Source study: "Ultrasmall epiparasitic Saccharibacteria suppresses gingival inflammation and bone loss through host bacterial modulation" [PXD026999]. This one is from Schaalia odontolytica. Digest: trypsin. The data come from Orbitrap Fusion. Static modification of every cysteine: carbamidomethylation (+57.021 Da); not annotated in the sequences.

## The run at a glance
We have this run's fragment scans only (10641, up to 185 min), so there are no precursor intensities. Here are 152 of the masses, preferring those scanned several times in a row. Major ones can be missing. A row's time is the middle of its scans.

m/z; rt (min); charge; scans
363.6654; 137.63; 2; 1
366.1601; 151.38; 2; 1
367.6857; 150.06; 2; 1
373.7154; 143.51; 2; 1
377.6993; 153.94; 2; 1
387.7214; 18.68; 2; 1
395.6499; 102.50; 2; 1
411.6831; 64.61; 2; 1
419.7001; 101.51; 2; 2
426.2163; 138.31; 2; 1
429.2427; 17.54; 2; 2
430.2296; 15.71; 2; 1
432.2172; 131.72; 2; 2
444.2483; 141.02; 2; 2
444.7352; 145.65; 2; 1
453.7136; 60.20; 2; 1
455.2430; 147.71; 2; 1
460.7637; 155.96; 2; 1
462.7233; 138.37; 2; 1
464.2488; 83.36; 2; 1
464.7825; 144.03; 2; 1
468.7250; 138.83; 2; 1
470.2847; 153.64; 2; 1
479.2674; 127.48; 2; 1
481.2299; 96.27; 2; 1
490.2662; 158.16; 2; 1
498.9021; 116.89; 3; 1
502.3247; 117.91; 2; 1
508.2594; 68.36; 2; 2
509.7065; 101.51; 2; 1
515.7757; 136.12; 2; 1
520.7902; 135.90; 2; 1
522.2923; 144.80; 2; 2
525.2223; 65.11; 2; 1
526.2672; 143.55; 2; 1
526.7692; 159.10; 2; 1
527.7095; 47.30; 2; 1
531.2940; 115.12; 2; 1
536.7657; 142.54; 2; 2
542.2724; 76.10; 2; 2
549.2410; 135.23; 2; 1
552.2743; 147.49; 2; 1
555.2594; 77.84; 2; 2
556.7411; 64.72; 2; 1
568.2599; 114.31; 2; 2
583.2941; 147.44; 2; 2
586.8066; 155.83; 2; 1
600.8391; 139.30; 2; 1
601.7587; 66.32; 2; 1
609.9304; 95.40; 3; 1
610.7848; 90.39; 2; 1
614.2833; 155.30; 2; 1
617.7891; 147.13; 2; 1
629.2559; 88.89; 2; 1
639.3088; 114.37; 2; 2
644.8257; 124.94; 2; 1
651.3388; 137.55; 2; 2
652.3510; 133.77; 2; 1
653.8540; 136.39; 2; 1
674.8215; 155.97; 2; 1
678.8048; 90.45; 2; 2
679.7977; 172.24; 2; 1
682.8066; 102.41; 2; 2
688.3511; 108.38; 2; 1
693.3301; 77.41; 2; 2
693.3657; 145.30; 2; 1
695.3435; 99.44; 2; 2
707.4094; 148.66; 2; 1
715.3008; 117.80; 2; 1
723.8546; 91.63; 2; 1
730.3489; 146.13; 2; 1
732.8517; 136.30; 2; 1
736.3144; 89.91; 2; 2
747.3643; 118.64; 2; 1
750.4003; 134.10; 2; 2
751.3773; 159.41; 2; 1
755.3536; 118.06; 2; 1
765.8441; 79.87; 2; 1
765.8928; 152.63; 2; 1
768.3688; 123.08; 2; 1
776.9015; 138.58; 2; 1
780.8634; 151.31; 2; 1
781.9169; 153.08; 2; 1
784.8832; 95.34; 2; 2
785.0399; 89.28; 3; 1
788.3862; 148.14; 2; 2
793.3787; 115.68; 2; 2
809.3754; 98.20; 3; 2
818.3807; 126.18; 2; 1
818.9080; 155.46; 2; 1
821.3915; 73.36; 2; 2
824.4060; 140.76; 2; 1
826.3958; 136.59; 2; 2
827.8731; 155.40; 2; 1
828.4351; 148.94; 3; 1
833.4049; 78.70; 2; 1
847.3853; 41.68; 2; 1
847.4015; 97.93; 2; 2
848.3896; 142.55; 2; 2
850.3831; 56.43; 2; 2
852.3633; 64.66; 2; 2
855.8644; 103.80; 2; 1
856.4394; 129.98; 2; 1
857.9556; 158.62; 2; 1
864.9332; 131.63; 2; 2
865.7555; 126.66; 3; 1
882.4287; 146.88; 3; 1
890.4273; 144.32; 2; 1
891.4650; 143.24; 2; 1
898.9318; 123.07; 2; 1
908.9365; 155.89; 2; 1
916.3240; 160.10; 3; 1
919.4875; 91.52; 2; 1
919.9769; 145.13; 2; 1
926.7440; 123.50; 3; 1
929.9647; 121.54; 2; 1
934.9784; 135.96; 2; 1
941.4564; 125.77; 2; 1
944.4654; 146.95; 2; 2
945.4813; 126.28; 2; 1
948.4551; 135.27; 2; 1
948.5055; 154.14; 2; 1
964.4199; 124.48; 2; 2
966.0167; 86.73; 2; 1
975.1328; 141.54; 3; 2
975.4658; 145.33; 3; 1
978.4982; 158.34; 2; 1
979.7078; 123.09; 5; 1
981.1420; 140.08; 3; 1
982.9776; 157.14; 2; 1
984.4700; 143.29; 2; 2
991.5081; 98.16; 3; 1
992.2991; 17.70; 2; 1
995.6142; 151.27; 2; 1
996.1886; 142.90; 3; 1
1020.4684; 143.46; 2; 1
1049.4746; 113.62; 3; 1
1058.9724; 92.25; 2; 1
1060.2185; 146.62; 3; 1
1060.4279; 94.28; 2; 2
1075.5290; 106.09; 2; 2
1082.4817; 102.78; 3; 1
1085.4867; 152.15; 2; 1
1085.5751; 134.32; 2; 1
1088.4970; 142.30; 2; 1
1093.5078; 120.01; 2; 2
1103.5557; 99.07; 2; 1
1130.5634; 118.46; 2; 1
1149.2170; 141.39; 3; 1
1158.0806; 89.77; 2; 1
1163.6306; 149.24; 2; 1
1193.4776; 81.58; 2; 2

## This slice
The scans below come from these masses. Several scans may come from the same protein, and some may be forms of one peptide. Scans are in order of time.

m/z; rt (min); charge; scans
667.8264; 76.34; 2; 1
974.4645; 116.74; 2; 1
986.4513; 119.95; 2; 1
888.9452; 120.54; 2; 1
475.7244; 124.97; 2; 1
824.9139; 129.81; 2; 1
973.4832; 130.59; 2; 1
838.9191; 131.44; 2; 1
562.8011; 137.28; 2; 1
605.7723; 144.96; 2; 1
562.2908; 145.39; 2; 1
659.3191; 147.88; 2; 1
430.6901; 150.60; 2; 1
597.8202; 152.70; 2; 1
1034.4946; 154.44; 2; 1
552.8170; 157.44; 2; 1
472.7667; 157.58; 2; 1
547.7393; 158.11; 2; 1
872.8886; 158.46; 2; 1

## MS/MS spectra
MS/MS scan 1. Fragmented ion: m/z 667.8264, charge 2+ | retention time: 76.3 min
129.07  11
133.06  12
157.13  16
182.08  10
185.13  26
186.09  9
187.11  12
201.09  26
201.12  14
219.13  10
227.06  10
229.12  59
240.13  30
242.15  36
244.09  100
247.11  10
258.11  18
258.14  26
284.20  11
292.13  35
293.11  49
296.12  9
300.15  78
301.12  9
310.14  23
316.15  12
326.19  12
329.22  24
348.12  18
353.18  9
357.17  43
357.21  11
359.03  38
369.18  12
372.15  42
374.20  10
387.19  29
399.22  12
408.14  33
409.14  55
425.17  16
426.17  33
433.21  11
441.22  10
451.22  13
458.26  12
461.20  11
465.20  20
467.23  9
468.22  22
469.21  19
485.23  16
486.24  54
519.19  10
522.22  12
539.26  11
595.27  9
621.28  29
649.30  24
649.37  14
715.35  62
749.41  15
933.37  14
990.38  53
Leading candidate: ALVEASDGSTGQVT (prob. 0.50); or another sequence or form (prob. 0.50)
Assigned peaks: 157.13 -> a2; 185.13 -> b2; 201.12 -> y2-H2O; 219.13 -> y2; 284.20 -> b3; 387.19 -> y4-NH3; 649.30 -> y7

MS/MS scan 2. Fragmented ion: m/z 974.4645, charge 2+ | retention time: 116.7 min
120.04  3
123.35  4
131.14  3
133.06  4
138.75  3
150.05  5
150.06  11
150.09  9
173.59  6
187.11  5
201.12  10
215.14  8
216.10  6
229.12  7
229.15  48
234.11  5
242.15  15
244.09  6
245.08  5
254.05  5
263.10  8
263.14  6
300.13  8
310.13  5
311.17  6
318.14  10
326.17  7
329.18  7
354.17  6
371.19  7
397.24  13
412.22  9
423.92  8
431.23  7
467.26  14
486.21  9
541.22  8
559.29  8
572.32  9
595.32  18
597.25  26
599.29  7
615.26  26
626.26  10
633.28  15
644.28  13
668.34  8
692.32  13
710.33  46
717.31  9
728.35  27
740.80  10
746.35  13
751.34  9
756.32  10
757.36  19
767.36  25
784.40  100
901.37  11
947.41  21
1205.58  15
Leading candidate: FDASTINTISNPGAGALQGN (prob. 0.50); or another sequence or form (prob. 0.50)
Assigned peaks: 133.06 -> y1; 242.15 -> int(GAL); 263.10 -> b2; 318.14 -> y3; 329.18 -> int(TIN); 412.22 -> int(ISNP); 431.23 -> y4; 559.29 -> y6; 767.36 -> y9-NH3; 784.40 -> y9

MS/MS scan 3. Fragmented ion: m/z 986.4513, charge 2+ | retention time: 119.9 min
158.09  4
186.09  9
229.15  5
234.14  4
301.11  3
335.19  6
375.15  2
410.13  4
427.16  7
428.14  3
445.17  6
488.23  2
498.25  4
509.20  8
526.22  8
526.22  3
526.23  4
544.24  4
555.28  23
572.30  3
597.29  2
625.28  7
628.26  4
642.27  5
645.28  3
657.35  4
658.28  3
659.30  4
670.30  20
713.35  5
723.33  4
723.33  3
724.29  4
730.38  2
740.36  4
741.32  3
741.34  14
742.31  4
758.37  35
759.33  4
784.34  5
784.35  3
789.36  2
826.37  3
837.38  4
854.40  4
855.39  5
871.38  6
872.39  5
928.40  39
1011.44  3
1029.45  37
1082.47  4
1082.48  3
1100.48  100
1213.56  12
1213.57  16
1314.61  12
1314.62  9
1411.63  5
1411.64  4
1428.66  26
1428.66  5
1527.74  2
Leading candidate: NADGSVNTIATGSNN(+0.98)GYTSK (prob. 0.99)
Assigned peaks: 158.09 -> a2; 186.09 -> b2; 234.14 -> y2; 301.11 -> b3; 335.19 -> y3; 427.16 -> b5-H2O; 428.14 -> b5-NH3; 445.17 -> b5; 498.25 -> y4; 526.22 -> b6-H2O; 544.24 -> b6; 555.28 -> y5; 658.28 -> b7; 670.30 -> y6; 741.32 -> b8-H2O; 742.31 -> b8-NH3; 759.33 -> b8; 784.35 -> y7; 854.40 -> b9-H2O; 855.39 -> b9-NH3; 871.38 -> y8; 928.40 -> y9; 1011.44 -> y10-H2O; 1029.45 -> y10; 1082.48 -> y11-H2O; 1100.48 -> y11; 1213.57 -> y12; 1314.62 -> y13; 1411.63 -> y14-NH3; 1428.66 -> y14; 1527.74 -> y15

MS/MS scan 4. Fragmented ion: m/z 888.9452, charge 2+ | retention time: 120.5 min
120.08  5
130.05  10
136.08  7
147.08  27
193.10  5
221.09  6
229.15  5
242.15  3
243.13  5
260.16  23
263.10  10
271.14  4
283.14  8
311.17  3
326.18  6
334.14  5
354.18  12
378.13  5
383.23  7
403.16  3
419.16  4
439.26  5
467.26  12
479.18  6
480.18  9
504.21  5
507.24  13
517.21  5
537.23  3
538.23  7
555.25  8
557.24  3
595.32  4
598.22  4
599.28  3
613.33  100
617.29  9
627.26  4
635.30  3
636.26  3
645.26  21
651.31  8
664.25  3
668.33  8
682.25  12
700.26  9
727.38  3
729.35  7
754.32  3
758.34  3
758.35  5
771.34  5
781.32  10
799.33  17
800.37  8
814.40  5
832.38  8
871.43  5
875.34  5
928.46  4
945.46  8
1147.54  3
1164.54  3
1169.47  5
Leading candidate: FDASTINTISNPGAGALQ (prob. 0.90)
Assigned peaks: 120.08 -> imm. F; 130.05 -> y1-NH3; 147.08 -> y1; 242.15 -> y2-H2O; 243.13 -> y2-NH3; 260.16 -> y2; 263.10 -> b2; 283.14 -> int(PGAG); 334.14 -> b3; 354.18 -> int(PGAGA); 403.16 -> b4-H2O; 467.26 -> int(PGAGAL); 504.21 -> b5-H2O; 613.33 -> y7; 617.29 -> b6-H2O; 635.30 -> b6; 727.38 -> y8; 814.40 -> y9; 832.38 -> b8-H2O; 945.46 -> b9-H2O; 1164.54 -> b11

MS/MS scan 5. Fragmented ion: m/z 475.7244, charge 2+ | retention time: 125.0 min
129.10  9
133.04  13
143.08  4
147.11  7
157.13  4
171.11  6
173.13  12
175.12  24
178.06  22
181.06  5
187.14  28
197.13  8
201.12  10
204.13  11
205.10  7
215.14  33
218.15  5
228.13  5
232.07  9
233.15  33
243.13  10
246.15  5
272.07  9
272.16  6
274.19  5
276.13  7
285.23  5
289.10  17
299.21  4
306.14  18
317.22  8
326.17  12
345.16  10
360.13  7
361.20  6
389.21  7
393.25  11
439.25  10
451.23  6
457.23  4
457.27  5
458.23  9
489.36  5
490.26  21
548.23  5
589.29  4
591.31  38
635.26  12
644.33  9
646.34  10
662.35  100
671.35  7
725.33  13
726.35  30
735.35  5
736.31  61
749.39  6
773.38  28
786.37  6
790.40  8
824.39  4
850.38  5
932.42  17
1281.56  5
Leading candidate: CQATTVDR (prob. 0.90)
Assigned peaks: 133.04 -> a1; 175.12 -> y1; 272.07 -> b2-NH3; 289.10 -> b2; 360.13 -> b3; 389.21 -> y3; 490.26 -> y4; 591.31 -> y5; 644.33 -> y6-H2O; 662.35 -> y6; 773.38 -> y7-NH3; 790.40 -> y7

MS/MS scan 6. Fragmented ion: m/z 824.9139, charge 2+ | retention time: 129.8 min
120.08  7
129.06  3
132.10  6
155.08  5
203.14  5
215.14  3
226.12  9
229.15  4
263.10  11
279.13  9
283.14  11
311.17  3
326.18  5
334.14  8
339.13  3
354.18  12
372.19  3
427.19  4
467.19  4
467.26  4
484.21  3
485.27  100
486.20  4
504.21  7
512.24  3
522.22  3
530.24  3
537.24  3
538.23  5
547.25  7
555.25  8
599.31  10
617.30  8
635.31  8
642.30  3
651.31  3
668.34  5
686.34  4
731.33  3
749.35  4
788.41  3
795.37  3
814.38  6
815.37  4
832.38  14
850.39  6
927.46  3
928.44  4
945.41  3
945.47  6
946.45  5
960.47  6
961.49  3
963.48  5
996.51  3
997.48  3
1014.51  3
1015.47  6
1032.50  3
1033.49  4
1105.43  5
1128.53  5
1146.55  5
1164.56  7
Relative to scan 4, this peptide measures about 128.06 Da lighter. The peaks in common include scan 4's b2, b3, b6 and b11. Shifted by that mass: scan 4's y2 to 132.10 (y1 here), y7 to 485.27 (y6 here), y8 to 599.31 (y7 here), y9 to 686.34 (y8 here).
Leading candidate: FDASTINTISNPGAGAL (prob. 0.99)
Assigned peaks: 120.08 -> imm. F; 129.06 -> int(GA); 132.10 -> y1; 155.08 -> int(PG); 203.14 -> y2; 215.14 -> int(TI); 226.12 -> int(PGA); 263.10 -> b2; 283.14 -> int(PGAG); 334.14 -> b3; 354.18 -> int(PGAGA); 485.27 -> y6; 504.21 -> b5-H2O; 522.22 -> b5; 599.31 -> y7; 617.30 -> b6-H2O; 635.31 -> b6; 668.34 -> y8-H2O; 686.34 -> y8; 731.33 -> b7-H2O; 749.35 -> b7; 832.38 -> b8-H2O; 850.39 -> b8; 945.47 -> b9-H2O; 946.45 -> b9-NH3; 963.48 -> b9; 996.51 -> y11-H2O; 997.48 -> y11-NH3; 1014.51 -> y11; 1032.50 -> b10-H2O; 1033.49 -> b10-NH3; 1146.55 -> b11-H2O; 1164.56 -> b11

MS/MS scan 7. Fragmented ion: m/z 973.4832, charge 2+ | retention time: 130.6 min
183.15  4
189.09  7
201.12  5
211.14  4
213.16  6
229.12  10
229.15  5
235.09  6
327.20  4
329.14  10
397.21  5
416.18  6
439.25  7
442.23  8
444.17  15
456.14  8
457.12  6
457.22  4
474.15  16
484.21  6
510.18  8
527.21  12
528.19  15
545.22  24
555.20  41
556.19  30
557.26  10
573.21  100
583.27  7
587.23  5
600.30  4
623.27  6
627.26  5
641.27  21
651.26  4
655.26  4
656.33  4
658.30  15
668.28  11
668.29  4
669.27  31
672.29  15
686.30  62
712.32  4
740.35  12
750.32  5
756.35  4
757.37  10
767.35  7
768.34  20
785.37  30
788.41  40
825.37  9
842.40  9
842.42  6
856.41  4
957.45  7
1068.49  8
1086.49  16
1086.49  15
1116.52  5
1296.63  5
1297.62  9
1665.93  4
Leading candidate: VEDEAQLAEFGATIGWPL (prob. 0.80); or another sequence or form (prob. 0.20)
Assigned peaks: 201.12 -> a2; 211.14 -> y2-H2O; 229.12 -> b2; 229.15 -> y2; 655.26 -> b6-NH3; 672.29 -> b6; 767.35 -> b7-H2O; 768.34 -> b7-NH3; 785.37 -> b7; 856.41 -> b8

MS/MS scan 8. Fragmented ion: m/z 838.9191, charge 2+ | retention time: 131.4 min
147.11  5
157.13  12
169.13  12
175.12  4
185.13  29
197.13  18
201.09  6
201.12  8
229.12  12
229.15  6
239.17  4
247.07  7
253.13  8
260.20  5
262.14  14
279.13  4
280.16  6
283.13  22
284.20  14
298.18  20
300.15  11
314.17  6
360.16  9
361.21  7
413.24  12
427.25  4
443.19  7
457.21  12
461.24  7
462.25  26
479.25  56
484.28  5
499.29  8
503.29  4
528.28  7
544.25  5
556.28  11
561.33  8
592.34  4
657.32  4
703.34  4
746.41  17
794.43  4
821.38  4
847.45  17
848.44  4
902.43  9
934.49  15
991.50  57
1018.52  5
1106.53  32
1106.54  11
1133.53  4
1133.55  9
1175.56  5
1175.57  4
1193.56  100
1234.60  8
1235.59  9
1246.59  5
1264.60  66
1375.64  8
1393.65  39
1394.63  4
Leading candidate: ALVEASDGSTGQVTVDK (prob. 0.99)
Assigned peaks: 147.11 -> y1; 157.13 -> a2; 185.13 -> b2; 201.09 -> int(EA); 201.12 -> int(VT); 229.12 -> int(VE); 262.14 -> y2; 284.20 -> b3; 300.15 -> int(VEA); 361.21 -> y3; 413.24 -> b4; 462.25 -> y4; 484.28 -> b5; 746.41 -> y7; 847.45 -> y8; 934.49 -> y9; 991.50 -> y10; 1106.53 -> y11; 1175.56 -> y12-H2O; 1193.56 -> y12; 1246.59 -> y13-H2O; 1264.60 -> y13; 1375.64 -> y14-H2O; 1393.65 -> y14

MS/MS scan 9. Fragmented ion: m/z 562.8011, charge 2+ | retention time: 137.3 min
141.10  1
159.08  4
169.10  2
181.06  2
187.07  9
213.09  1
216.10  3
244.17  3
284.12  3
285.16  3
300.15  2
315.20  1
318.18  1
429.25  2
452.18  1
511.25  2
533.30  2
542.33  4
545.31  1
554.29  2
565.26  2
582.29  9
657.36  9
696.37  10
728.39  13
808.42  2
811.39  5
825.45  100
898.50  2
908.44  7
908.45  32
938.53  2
Leading candidate: DALPADINAPK (prob. 0.99)
Assigned peaks: 141.10 -> int(PA-CO); 159.08 -> a2; 169.10 -> int(PA); 187.07 -> b2; 244.17 -> y2; 284.12 -> int(PAD); 300.15 -> b3; 315.20 -> y3; 429.25 -> y4; 511.25 -> int(PADIN); 542.33 -> y5; 554.29 -> precursor-NH3^2; 565.26 -> b6-H2O; 582.29 -> int(PADINA); 657.36 -> y6; 728.39 -> y7; 808.42 -> y8-NH3; 825.45 -> y8; 938.53 -> y9

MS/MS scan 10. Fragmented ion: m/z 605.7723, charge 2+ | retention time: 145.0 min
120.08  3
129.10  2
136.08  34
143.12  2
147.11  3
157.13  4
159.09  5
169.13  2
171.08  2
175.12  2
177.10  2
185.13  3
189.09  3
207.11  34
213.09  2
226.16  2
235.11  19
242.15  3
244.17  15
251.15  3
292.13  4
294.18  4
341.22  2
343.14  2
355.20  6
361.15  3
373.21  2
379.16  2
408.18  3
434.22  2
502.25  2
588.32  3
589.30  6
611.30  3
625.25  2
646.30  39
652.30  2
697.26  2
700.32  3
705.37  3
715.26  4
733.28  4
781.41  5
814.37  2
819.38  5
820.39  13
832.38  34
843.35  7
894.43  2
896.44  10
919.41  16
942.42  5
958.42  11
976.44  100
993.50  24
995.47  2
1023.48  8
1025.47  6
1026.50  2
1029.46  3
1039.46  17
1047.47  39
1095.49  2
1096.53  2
Leading candidate: YAGSWGSEEPK (prob. 0.99)
Assigned peaks: 129.10 -> y1-H2O; 136.08 -> imm. Y; 147.11 -> y1; 159.09 -> imm. W; 207.11 -> a2; 226.16 -> y2-H2O; 235.11 -> b2; 244.17 -> y2; 292.13 -> b3; 355.20 -> y3-H2O; 361.15 -> b4-H2O; 373.21 -> y3; 379.16 -> b4; 408.18 -> y7-NH3^2; 502.25 -> y4; 646.30 -> y6; 814.37 -> y7-H2O; 832.38 -> y7; 919.41 -> y8; 958.42 -> y9-H2O; 976.44 -> y9; 1029.46 -> y10-H2O; 1047.47 -> y10

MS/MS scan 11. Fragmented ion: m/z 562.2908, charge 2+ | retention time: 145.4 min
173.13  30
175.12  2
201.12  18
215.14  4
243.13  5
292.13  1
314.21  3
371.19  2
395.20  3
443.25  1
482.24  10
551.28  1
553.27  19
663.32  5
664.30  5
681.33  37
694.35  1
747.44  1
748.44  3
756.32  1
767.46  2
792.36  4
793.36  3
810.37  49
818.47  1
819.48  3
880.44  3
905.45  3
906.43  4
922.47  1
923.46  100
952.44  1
Leading candidate: TVLEQASGYR (prob. 0.99)
Assigned peaks: 173.13 -> a2; 175.12 -> y1; 201.12 -> b2; 215.14 -> int(LE-CO); 243.13 -> int(LE); 314.21 -> b3; 371.19 -> int(LEQ); 395.20 -> y3; 443.25 -> b4; 482.24 -> y4; 553.27 -> y5; 663.32 -> y6-H2O; 664.30 -> y6-NH3; 681.33 -> y6; 792.36 -> y7-H2O; 810.37 -> y7; 905.45 -> y8-H2O; 906.43 -> y8-NH3; 923.46 -> y8

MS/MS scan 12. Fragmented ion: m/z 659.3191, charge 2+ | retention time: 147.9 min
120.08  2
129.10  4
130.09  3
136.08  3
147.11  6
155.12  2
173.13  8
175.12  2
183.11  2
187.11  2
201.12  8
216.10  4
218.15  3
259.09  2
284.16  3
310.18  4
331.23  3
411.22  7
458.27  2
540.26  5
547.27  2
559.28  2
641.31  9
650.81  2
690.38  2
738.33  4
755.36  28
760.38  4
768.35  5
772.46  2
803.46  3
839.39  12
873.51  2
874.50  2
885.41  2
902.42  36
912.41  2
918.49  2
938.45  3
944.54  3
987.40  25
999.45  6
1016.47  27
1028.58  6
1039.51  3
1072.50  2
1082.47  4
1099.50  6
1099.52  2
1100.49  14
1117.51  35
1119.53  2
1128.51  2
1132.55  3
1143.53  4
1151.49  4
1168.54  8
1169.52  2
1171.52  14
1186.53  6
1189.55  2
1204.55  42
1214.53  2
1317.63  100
Leading candidate: ISTNFNTETYK (prob. 0.99)
Assigned peaks: 120.08 -> imm. F; 129.10 -> y1-H2O; 130.09 -> y1-NH3; 136.08 -> imm. Y; 147.11 -> y1; 173.13 -> a2; 183.11 -> b2-H2O; 201.12 -> b2; 216.10 -> int(TN); 284.16 -> b3-H2O; 310.18 -> y2; 411.22 -> y3; 540.26 -> y4; 641.31 -> y5; 650.81 -> precursor-NH3^2; 738.33 -> y6-NH3; 755.36 -> y6; 902.42 -> y7; 999.45 -> y8-NH3; 1016.47 -> y8; 1099.50 -> y9-H2O; 1100.49 -> y9-NH3; 1117.51 -> y9; 1143.53 -> a10; 1171.52 -> b10; 1186.53 -> y10-H2O; 1204.55 -> y10; 1317.63 -> precursor

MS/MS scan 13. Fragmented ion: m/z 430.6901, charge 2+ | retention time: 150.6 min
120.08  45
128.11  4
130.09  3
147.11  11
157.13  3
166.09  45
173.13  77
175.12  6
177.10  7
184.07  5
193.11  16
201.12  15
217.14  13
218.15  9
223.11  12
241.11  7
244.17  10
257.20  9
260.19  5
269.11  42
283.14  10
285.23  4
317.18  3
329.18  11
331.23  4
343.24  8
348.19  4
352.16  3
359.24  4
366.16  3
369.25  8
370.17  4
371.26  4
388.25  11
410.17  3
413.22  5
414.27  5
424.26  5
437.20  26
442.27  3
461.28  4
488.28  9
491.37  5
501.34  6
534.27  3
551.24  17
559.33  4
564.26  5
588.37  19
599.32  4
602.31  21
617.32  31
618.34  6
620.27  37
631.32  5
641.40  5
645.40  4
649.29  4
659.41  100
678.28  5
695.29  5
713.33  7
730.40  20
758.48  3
Leading candidate: HMPANSGF (prob. 0.98)
Assigned peaks: 120.08 -> imm. F; 166.09 -> y1; 223.11 -> y2; 241.11 -> a2; 269.11 -> b2; 283.14 -> int(PAN); 366.16 -> b3; 370.17 -> int(PANS); 437.20 -> b4; 551.24 -> b5; 695.29 -> b7

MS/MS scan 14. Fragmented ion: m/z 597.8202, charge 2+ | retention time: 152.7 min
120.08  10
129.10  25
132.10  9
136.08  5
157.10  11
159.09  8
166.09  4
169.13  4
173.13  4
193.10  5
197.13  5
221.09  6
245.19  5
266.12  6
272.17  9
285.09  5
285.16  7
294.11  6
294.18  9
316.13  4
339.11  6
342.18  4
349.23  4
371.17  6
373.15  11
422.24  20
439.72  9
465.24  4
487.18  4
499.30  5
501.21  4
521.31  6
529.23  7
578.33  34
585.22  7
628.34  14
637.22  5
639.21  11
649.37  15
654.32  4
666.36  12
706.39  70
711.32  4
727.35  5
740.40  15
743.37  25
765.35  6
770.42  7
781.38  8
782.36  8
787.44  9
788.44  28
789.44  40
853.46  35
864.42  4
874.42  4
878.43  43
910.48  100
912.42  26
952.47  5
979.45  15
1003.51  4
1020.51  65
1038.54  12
Leading candidate: GVQGFGAGVGAFK (prob. 0.99)
Assigned peaks: 120.08 -> imm. F; 129.10 -> a2; 157.10 -> b2; 285.16 -> b3; 294.18 -> y2; 342.18 -> b4; 422.24 -> y4; 521.31 -> y5; 578.33 -> y6; 649.37 -> y7; 706.39 -> y8; 853.46 -> y9; 910.48 -> y10; 1038.54 -> y11

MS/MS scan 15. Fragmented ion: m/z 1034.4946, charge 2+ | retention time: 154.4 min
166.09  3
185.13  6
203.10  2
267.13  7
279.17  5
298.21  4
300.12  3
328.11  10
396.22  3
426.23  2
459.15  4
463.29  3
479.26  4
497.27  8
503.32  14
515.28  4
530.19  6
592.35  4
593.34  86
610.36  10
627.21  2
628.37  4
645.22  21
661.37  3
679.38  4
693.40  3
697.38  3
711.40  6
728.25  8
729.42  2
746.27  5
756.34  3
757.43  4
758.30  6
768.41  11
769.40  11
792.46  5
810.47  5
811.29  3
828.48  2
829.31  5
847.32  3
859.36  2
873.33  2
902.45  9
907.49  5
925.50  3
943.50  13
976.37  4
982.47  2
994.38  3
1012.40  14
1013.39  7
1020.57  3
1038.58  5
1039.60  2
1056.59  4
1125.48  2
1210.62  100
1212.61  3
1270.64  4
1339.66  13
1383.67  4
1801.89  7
Leading candidate: LAAGTTITVDLPDDMADTTF (prob. 0.99)
Assigned peaks: 166.09 -> y1; 185.13 -> b2; 267.13 -> y2; 328.11 -> int(PDD); 396.22 -> b5-H2O; 459.15 -> int(PDDM); 497.27 -> b6-H2O; 515.28 -> b6; 530.19 -> int(PDDMA); 610.36 -> b7-H2O; 628.37 -> b7; 645.22 -> int(PDDMAD); 711.40 -> b8-H2O; 729.42 -> b8; 810.47 -> b9-H2O; 828.48 -> b9; 925.50 -> b10-H2O; 943.50 -> b10; 994.38 -> y9-H2O; 1012.40 -> y9; 1038.58 -> b11-H2O; 1056.59 -> b11; 1125.48 -> y10; 1383.67 -> b14

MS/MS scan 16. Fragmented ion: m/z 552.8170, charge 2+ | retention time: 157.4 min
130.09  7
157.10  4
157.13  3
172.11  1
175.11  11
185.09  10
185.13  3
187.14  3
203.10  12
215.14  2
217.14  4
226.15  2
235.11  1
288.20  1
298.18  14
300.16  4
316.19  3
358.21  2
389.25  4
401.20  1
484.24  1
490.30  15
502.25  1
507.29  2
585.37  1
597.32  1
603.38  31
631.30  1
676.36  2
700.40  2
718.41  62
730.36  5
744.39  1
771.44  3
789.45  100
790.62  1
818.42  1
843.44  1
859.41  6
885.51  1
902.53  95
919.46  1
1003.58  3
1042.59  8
Leading candidate: TTLADLTTLR (prob. 0.99)
Assigned peaks: 157.13 -> int(LA-CO); 175.11 -> a2; 185.09 -> b2-H2O; 185.13 -> int(LA); 187.14 -> int(TL-CO); 203.10 -> b2; 215.14 -> int(TL); 288.20 -> y2; 298.18 -> b3-H2O; 300.16 -> int(LAD); 316.19 -> b3; 389.25 -> y3; 401.20 -> int(TLAD); 484.24 -> b5-H2O; 490.30 -> y4; 502.25 -> b5; 585.37 -> y5-H2O; 597.32 -> b6-H2O; 603.38 -> y5; 700.40 -> y6-H2O; 718.41 -> y6; 771.44 -> y7-H2O; 789.45 -> y7; 885.51 -> y8-NH3; 902.53 -> y8; 1003.58 -> y9

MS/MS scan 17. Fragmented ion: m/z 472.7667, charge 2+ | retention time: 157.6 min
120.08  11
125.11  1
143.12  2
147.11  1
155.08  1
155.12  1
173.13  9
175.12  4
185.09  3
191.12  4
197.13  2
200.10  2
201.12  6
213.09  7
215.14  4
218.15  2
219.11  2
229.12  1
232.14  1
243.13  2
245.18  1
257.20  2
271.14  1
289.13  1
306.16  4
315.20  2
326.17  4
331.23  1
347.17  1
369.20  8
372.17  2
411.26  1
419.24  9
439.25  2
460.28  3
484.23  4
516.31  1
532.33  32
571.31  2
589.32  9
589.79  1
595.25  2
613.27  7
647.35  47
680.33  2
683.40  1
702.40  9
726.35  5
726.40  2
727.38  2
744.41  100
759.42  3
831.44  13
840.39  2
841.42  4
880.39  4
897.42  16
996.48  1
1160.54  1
Leading candidate: LSPDLLMR (prob. 0.99)
Assigned peaks: 173.13 -> a2; 175.12 -> y1; 185.09 -> int(SP); 201.12 -> b2; 213.09 -> int(PD); 229.12 -> int(DL); 289.13 -> y2-NH3; 306.16 -> y2; 326.17 -> int(PDL); 419.24 -> y3; 439.25 -> int(PDLL); 532.33 -> y4; 647.35 -> y5; 726.40 -> y6-H2O; 727.38 -> y6-NH3; 744.41 -> y6; 831.44 -> y7

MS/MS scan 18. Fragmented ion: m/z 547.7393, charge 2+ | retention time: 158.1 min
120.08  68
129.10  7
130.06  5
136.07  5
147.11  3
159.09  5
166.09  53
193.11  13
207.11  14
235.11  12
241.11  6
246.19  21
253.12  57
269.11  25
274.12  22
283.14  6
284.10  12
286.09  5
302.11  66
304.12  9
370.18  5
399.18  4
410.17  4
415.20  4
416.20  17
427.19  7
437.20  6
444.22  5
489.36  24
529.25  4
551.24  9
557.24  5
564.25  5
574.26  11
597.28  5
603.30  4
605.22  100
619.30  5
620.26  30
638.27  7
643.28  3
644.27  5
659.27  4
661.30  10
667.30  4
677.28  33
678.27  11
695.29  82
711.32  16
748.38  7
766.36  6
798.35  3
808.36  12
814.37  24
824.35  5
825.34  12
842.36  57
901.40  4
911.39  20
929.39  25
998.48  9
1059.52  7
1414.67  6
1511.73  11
Relative to scan 13, the neutral mass is about 234.10 Da heavier. Shared peaks include that scan's b2, b4, b5, b7 and y1.
Leading candidate: HMPANSGFSF (prob. 0.99)
Assigned peaks: 120.08 -> imm. F; 166.09 -> y1; 235.11 -> y2-H2O; 241.11 -> a2; 253.12 -> y2; 269.11 -> b2; 283.14 -> int(PAN); 427.19 -> int(PANSG); 437.20 -> b4; 551.24 -> b5; 574.26 -> int(PANSGF); 620.26 -> b6-H2O; 638.27 -> b6; 677.28 -> b7-H2O; 678.27 -> b7-NH3; 695.29 -> b7; 808.36 -> y8-H2O; 814.37 -> a8; 824.35 -> b8-H2O; 825.34 -> b8-NH3; 842.36 -> b8; 901.40 -> a9; 911.39 -> b9-H2O; 929.39 -> b9

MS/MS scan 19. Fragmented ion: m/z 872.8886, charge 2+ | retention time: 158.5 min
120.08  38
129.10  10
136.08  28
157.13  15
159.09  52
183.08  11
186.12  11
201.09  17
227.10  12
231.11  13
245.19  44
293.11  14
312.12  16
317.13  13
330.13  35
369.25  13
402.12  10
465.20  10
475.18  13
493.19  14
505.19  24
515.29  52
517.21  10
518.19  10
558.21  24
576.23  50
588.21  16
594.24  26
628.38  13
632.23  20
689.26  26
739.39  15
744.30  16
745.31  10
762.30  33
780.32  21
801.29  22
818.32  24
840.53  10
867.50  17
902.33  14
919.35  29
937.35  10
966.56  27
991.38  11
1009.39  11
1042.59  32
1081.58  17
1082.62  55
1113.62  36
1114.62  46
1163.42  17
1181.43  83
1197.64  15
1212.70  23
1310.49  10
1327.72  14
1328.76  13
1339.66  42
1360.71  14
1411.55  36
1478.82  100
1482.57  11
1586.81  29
Leading candidate: EAEYTWNDGDFTAIL (prob. 0.99)
Assigned peaks: 120.08 -> imm. F; 136.08 -> imm. Y; 159.09 -> imm. W; 183.08 -> b2-H2O; 201.09 -> b2; 245.19 -> y2; 312.12 -> b3-H2O; 330.13 -> b3; 402.12 -> int(NDGD); 465.20 -> a4; 475.18 -> b4-H2O; 493.19 -> b4; 576.23 -> b5-H2O; 594.24 -> b5; 762.30 -> b6-H2O; 780.32 -> b6; 991.38 -> b8-H2O; 1009.39 -> b8; 1163.42 -> b10-H2O; 1181.43 -> b10; 1310.49 -> b11-H2O; 1411.55 -> b12-H2O; 1482.57 -> b13-H2O

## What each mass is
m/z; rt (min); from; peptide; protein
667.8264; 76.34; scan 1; ALVEASDGSTGQVT (only a guess); purK, if the peptide is right
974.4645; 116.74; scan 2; FDASTINTISNPGAGALQGN (only a guess); Gram-positive cocci surface proteins LPxTG domain-containing protein (A0A0V8RS71), if the peptide is right
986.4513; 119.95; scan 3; NADGSVNTIATGSNN(+0.98)GYTSK; Gram-positive cocci surface proteins LPxTG domain-containing protein (A0A0V8RS71)
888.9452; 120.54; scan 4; FDASTINTISNPGAGALQ; Gram-positive cocci surface proteins LPxTG domain-containing protein (A0A0V8RS71)
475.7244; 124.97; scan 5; CQATTVDR; Gram-positive cocci surface proteins LPxTG domain-containing protein (A0A0V8RS71)
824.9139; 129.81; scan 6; FDASTINTISNPGAGAL; Gram-positive cocci surface proteins LPxTG domain-containing protein (A0A0V8RS71)
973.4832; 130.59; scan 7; VEDEAQLAEFGATIGWPL (uncertain); purK, if the peptide is right
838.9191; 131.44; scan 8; ALVEASDGSTGQVTVDK; purK
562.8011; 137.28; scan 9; DALPADINAPK; rplT
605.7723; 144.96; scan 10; YAGSWGSEEPK; Gram-positive cocci surface proteins LPxTG domain-containing protein (A0A0V8RS71)
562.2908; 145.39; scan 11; TVLEQASGYR; rplT
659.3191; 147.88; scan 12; ISTNFNTETYK; Gram-positive cocci surface proteins LPxTG domain-containing protein (A0A0V8RS71)
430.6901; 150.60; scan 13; HMPANSGF; Gram-positive cocci surface proteins LPxTG domain-containing protein (A0A0V8RS71)
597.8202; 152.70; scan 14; GVQGFGAGVGAFK; Dihydrodipicolinate synthase family protein (A0A0V8S052)
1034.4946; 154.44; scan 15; LAAGTTITVDLPDDMADTTF; Gram-positive cocci surface proteins LPxTG domain-containing protein (A0A0V8RS71)
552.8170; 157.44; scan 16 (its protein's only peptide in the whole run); TTLADLTTLR; murB (rests on one peptide)
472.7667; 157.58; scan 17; LSPDLLMR; Dihydrodipicolinate synthase family protein (A0A0V8S052)
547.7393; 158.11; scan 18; HMPANSGFSF; Gram-positive cocci surface proteins LPxTG domain-containing protein (A0A0V8RS71)
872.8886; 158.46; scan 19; EAEYTWNDGDFTAIL; Gram-positive cocci surface proteins LPxTG domain-containing protein (A0A0V8RS71)

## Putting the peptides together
- Scans 3, 4, 5, 6, 10, 12, 13, 15, 18 and 19: 10 peptides of Gram-positive cocci surface proteins LPxTG domain-containing protein (APY09_05295, A0A0V8RS71). These scans cover residues 80-110, 138-157, 178-192, 261-268, 284-294, 344-361 and 390-399 of its 499 residues. Scan 2 may belong here too.
- Scans 9 and 11: 2 peptides of Large ribosomal subunit protein bL20 (rplT, A0A0V8RR52). These scans cover residues 16-25 and 115-125 of its 126 residues.
- Scans 14 and 17: 2 peptides of Dihydrodipicolinate synthase family protein (APY09_04660, A0A0V8S052). These scans cover residues 146-153 and 253-265 of its 305 residues.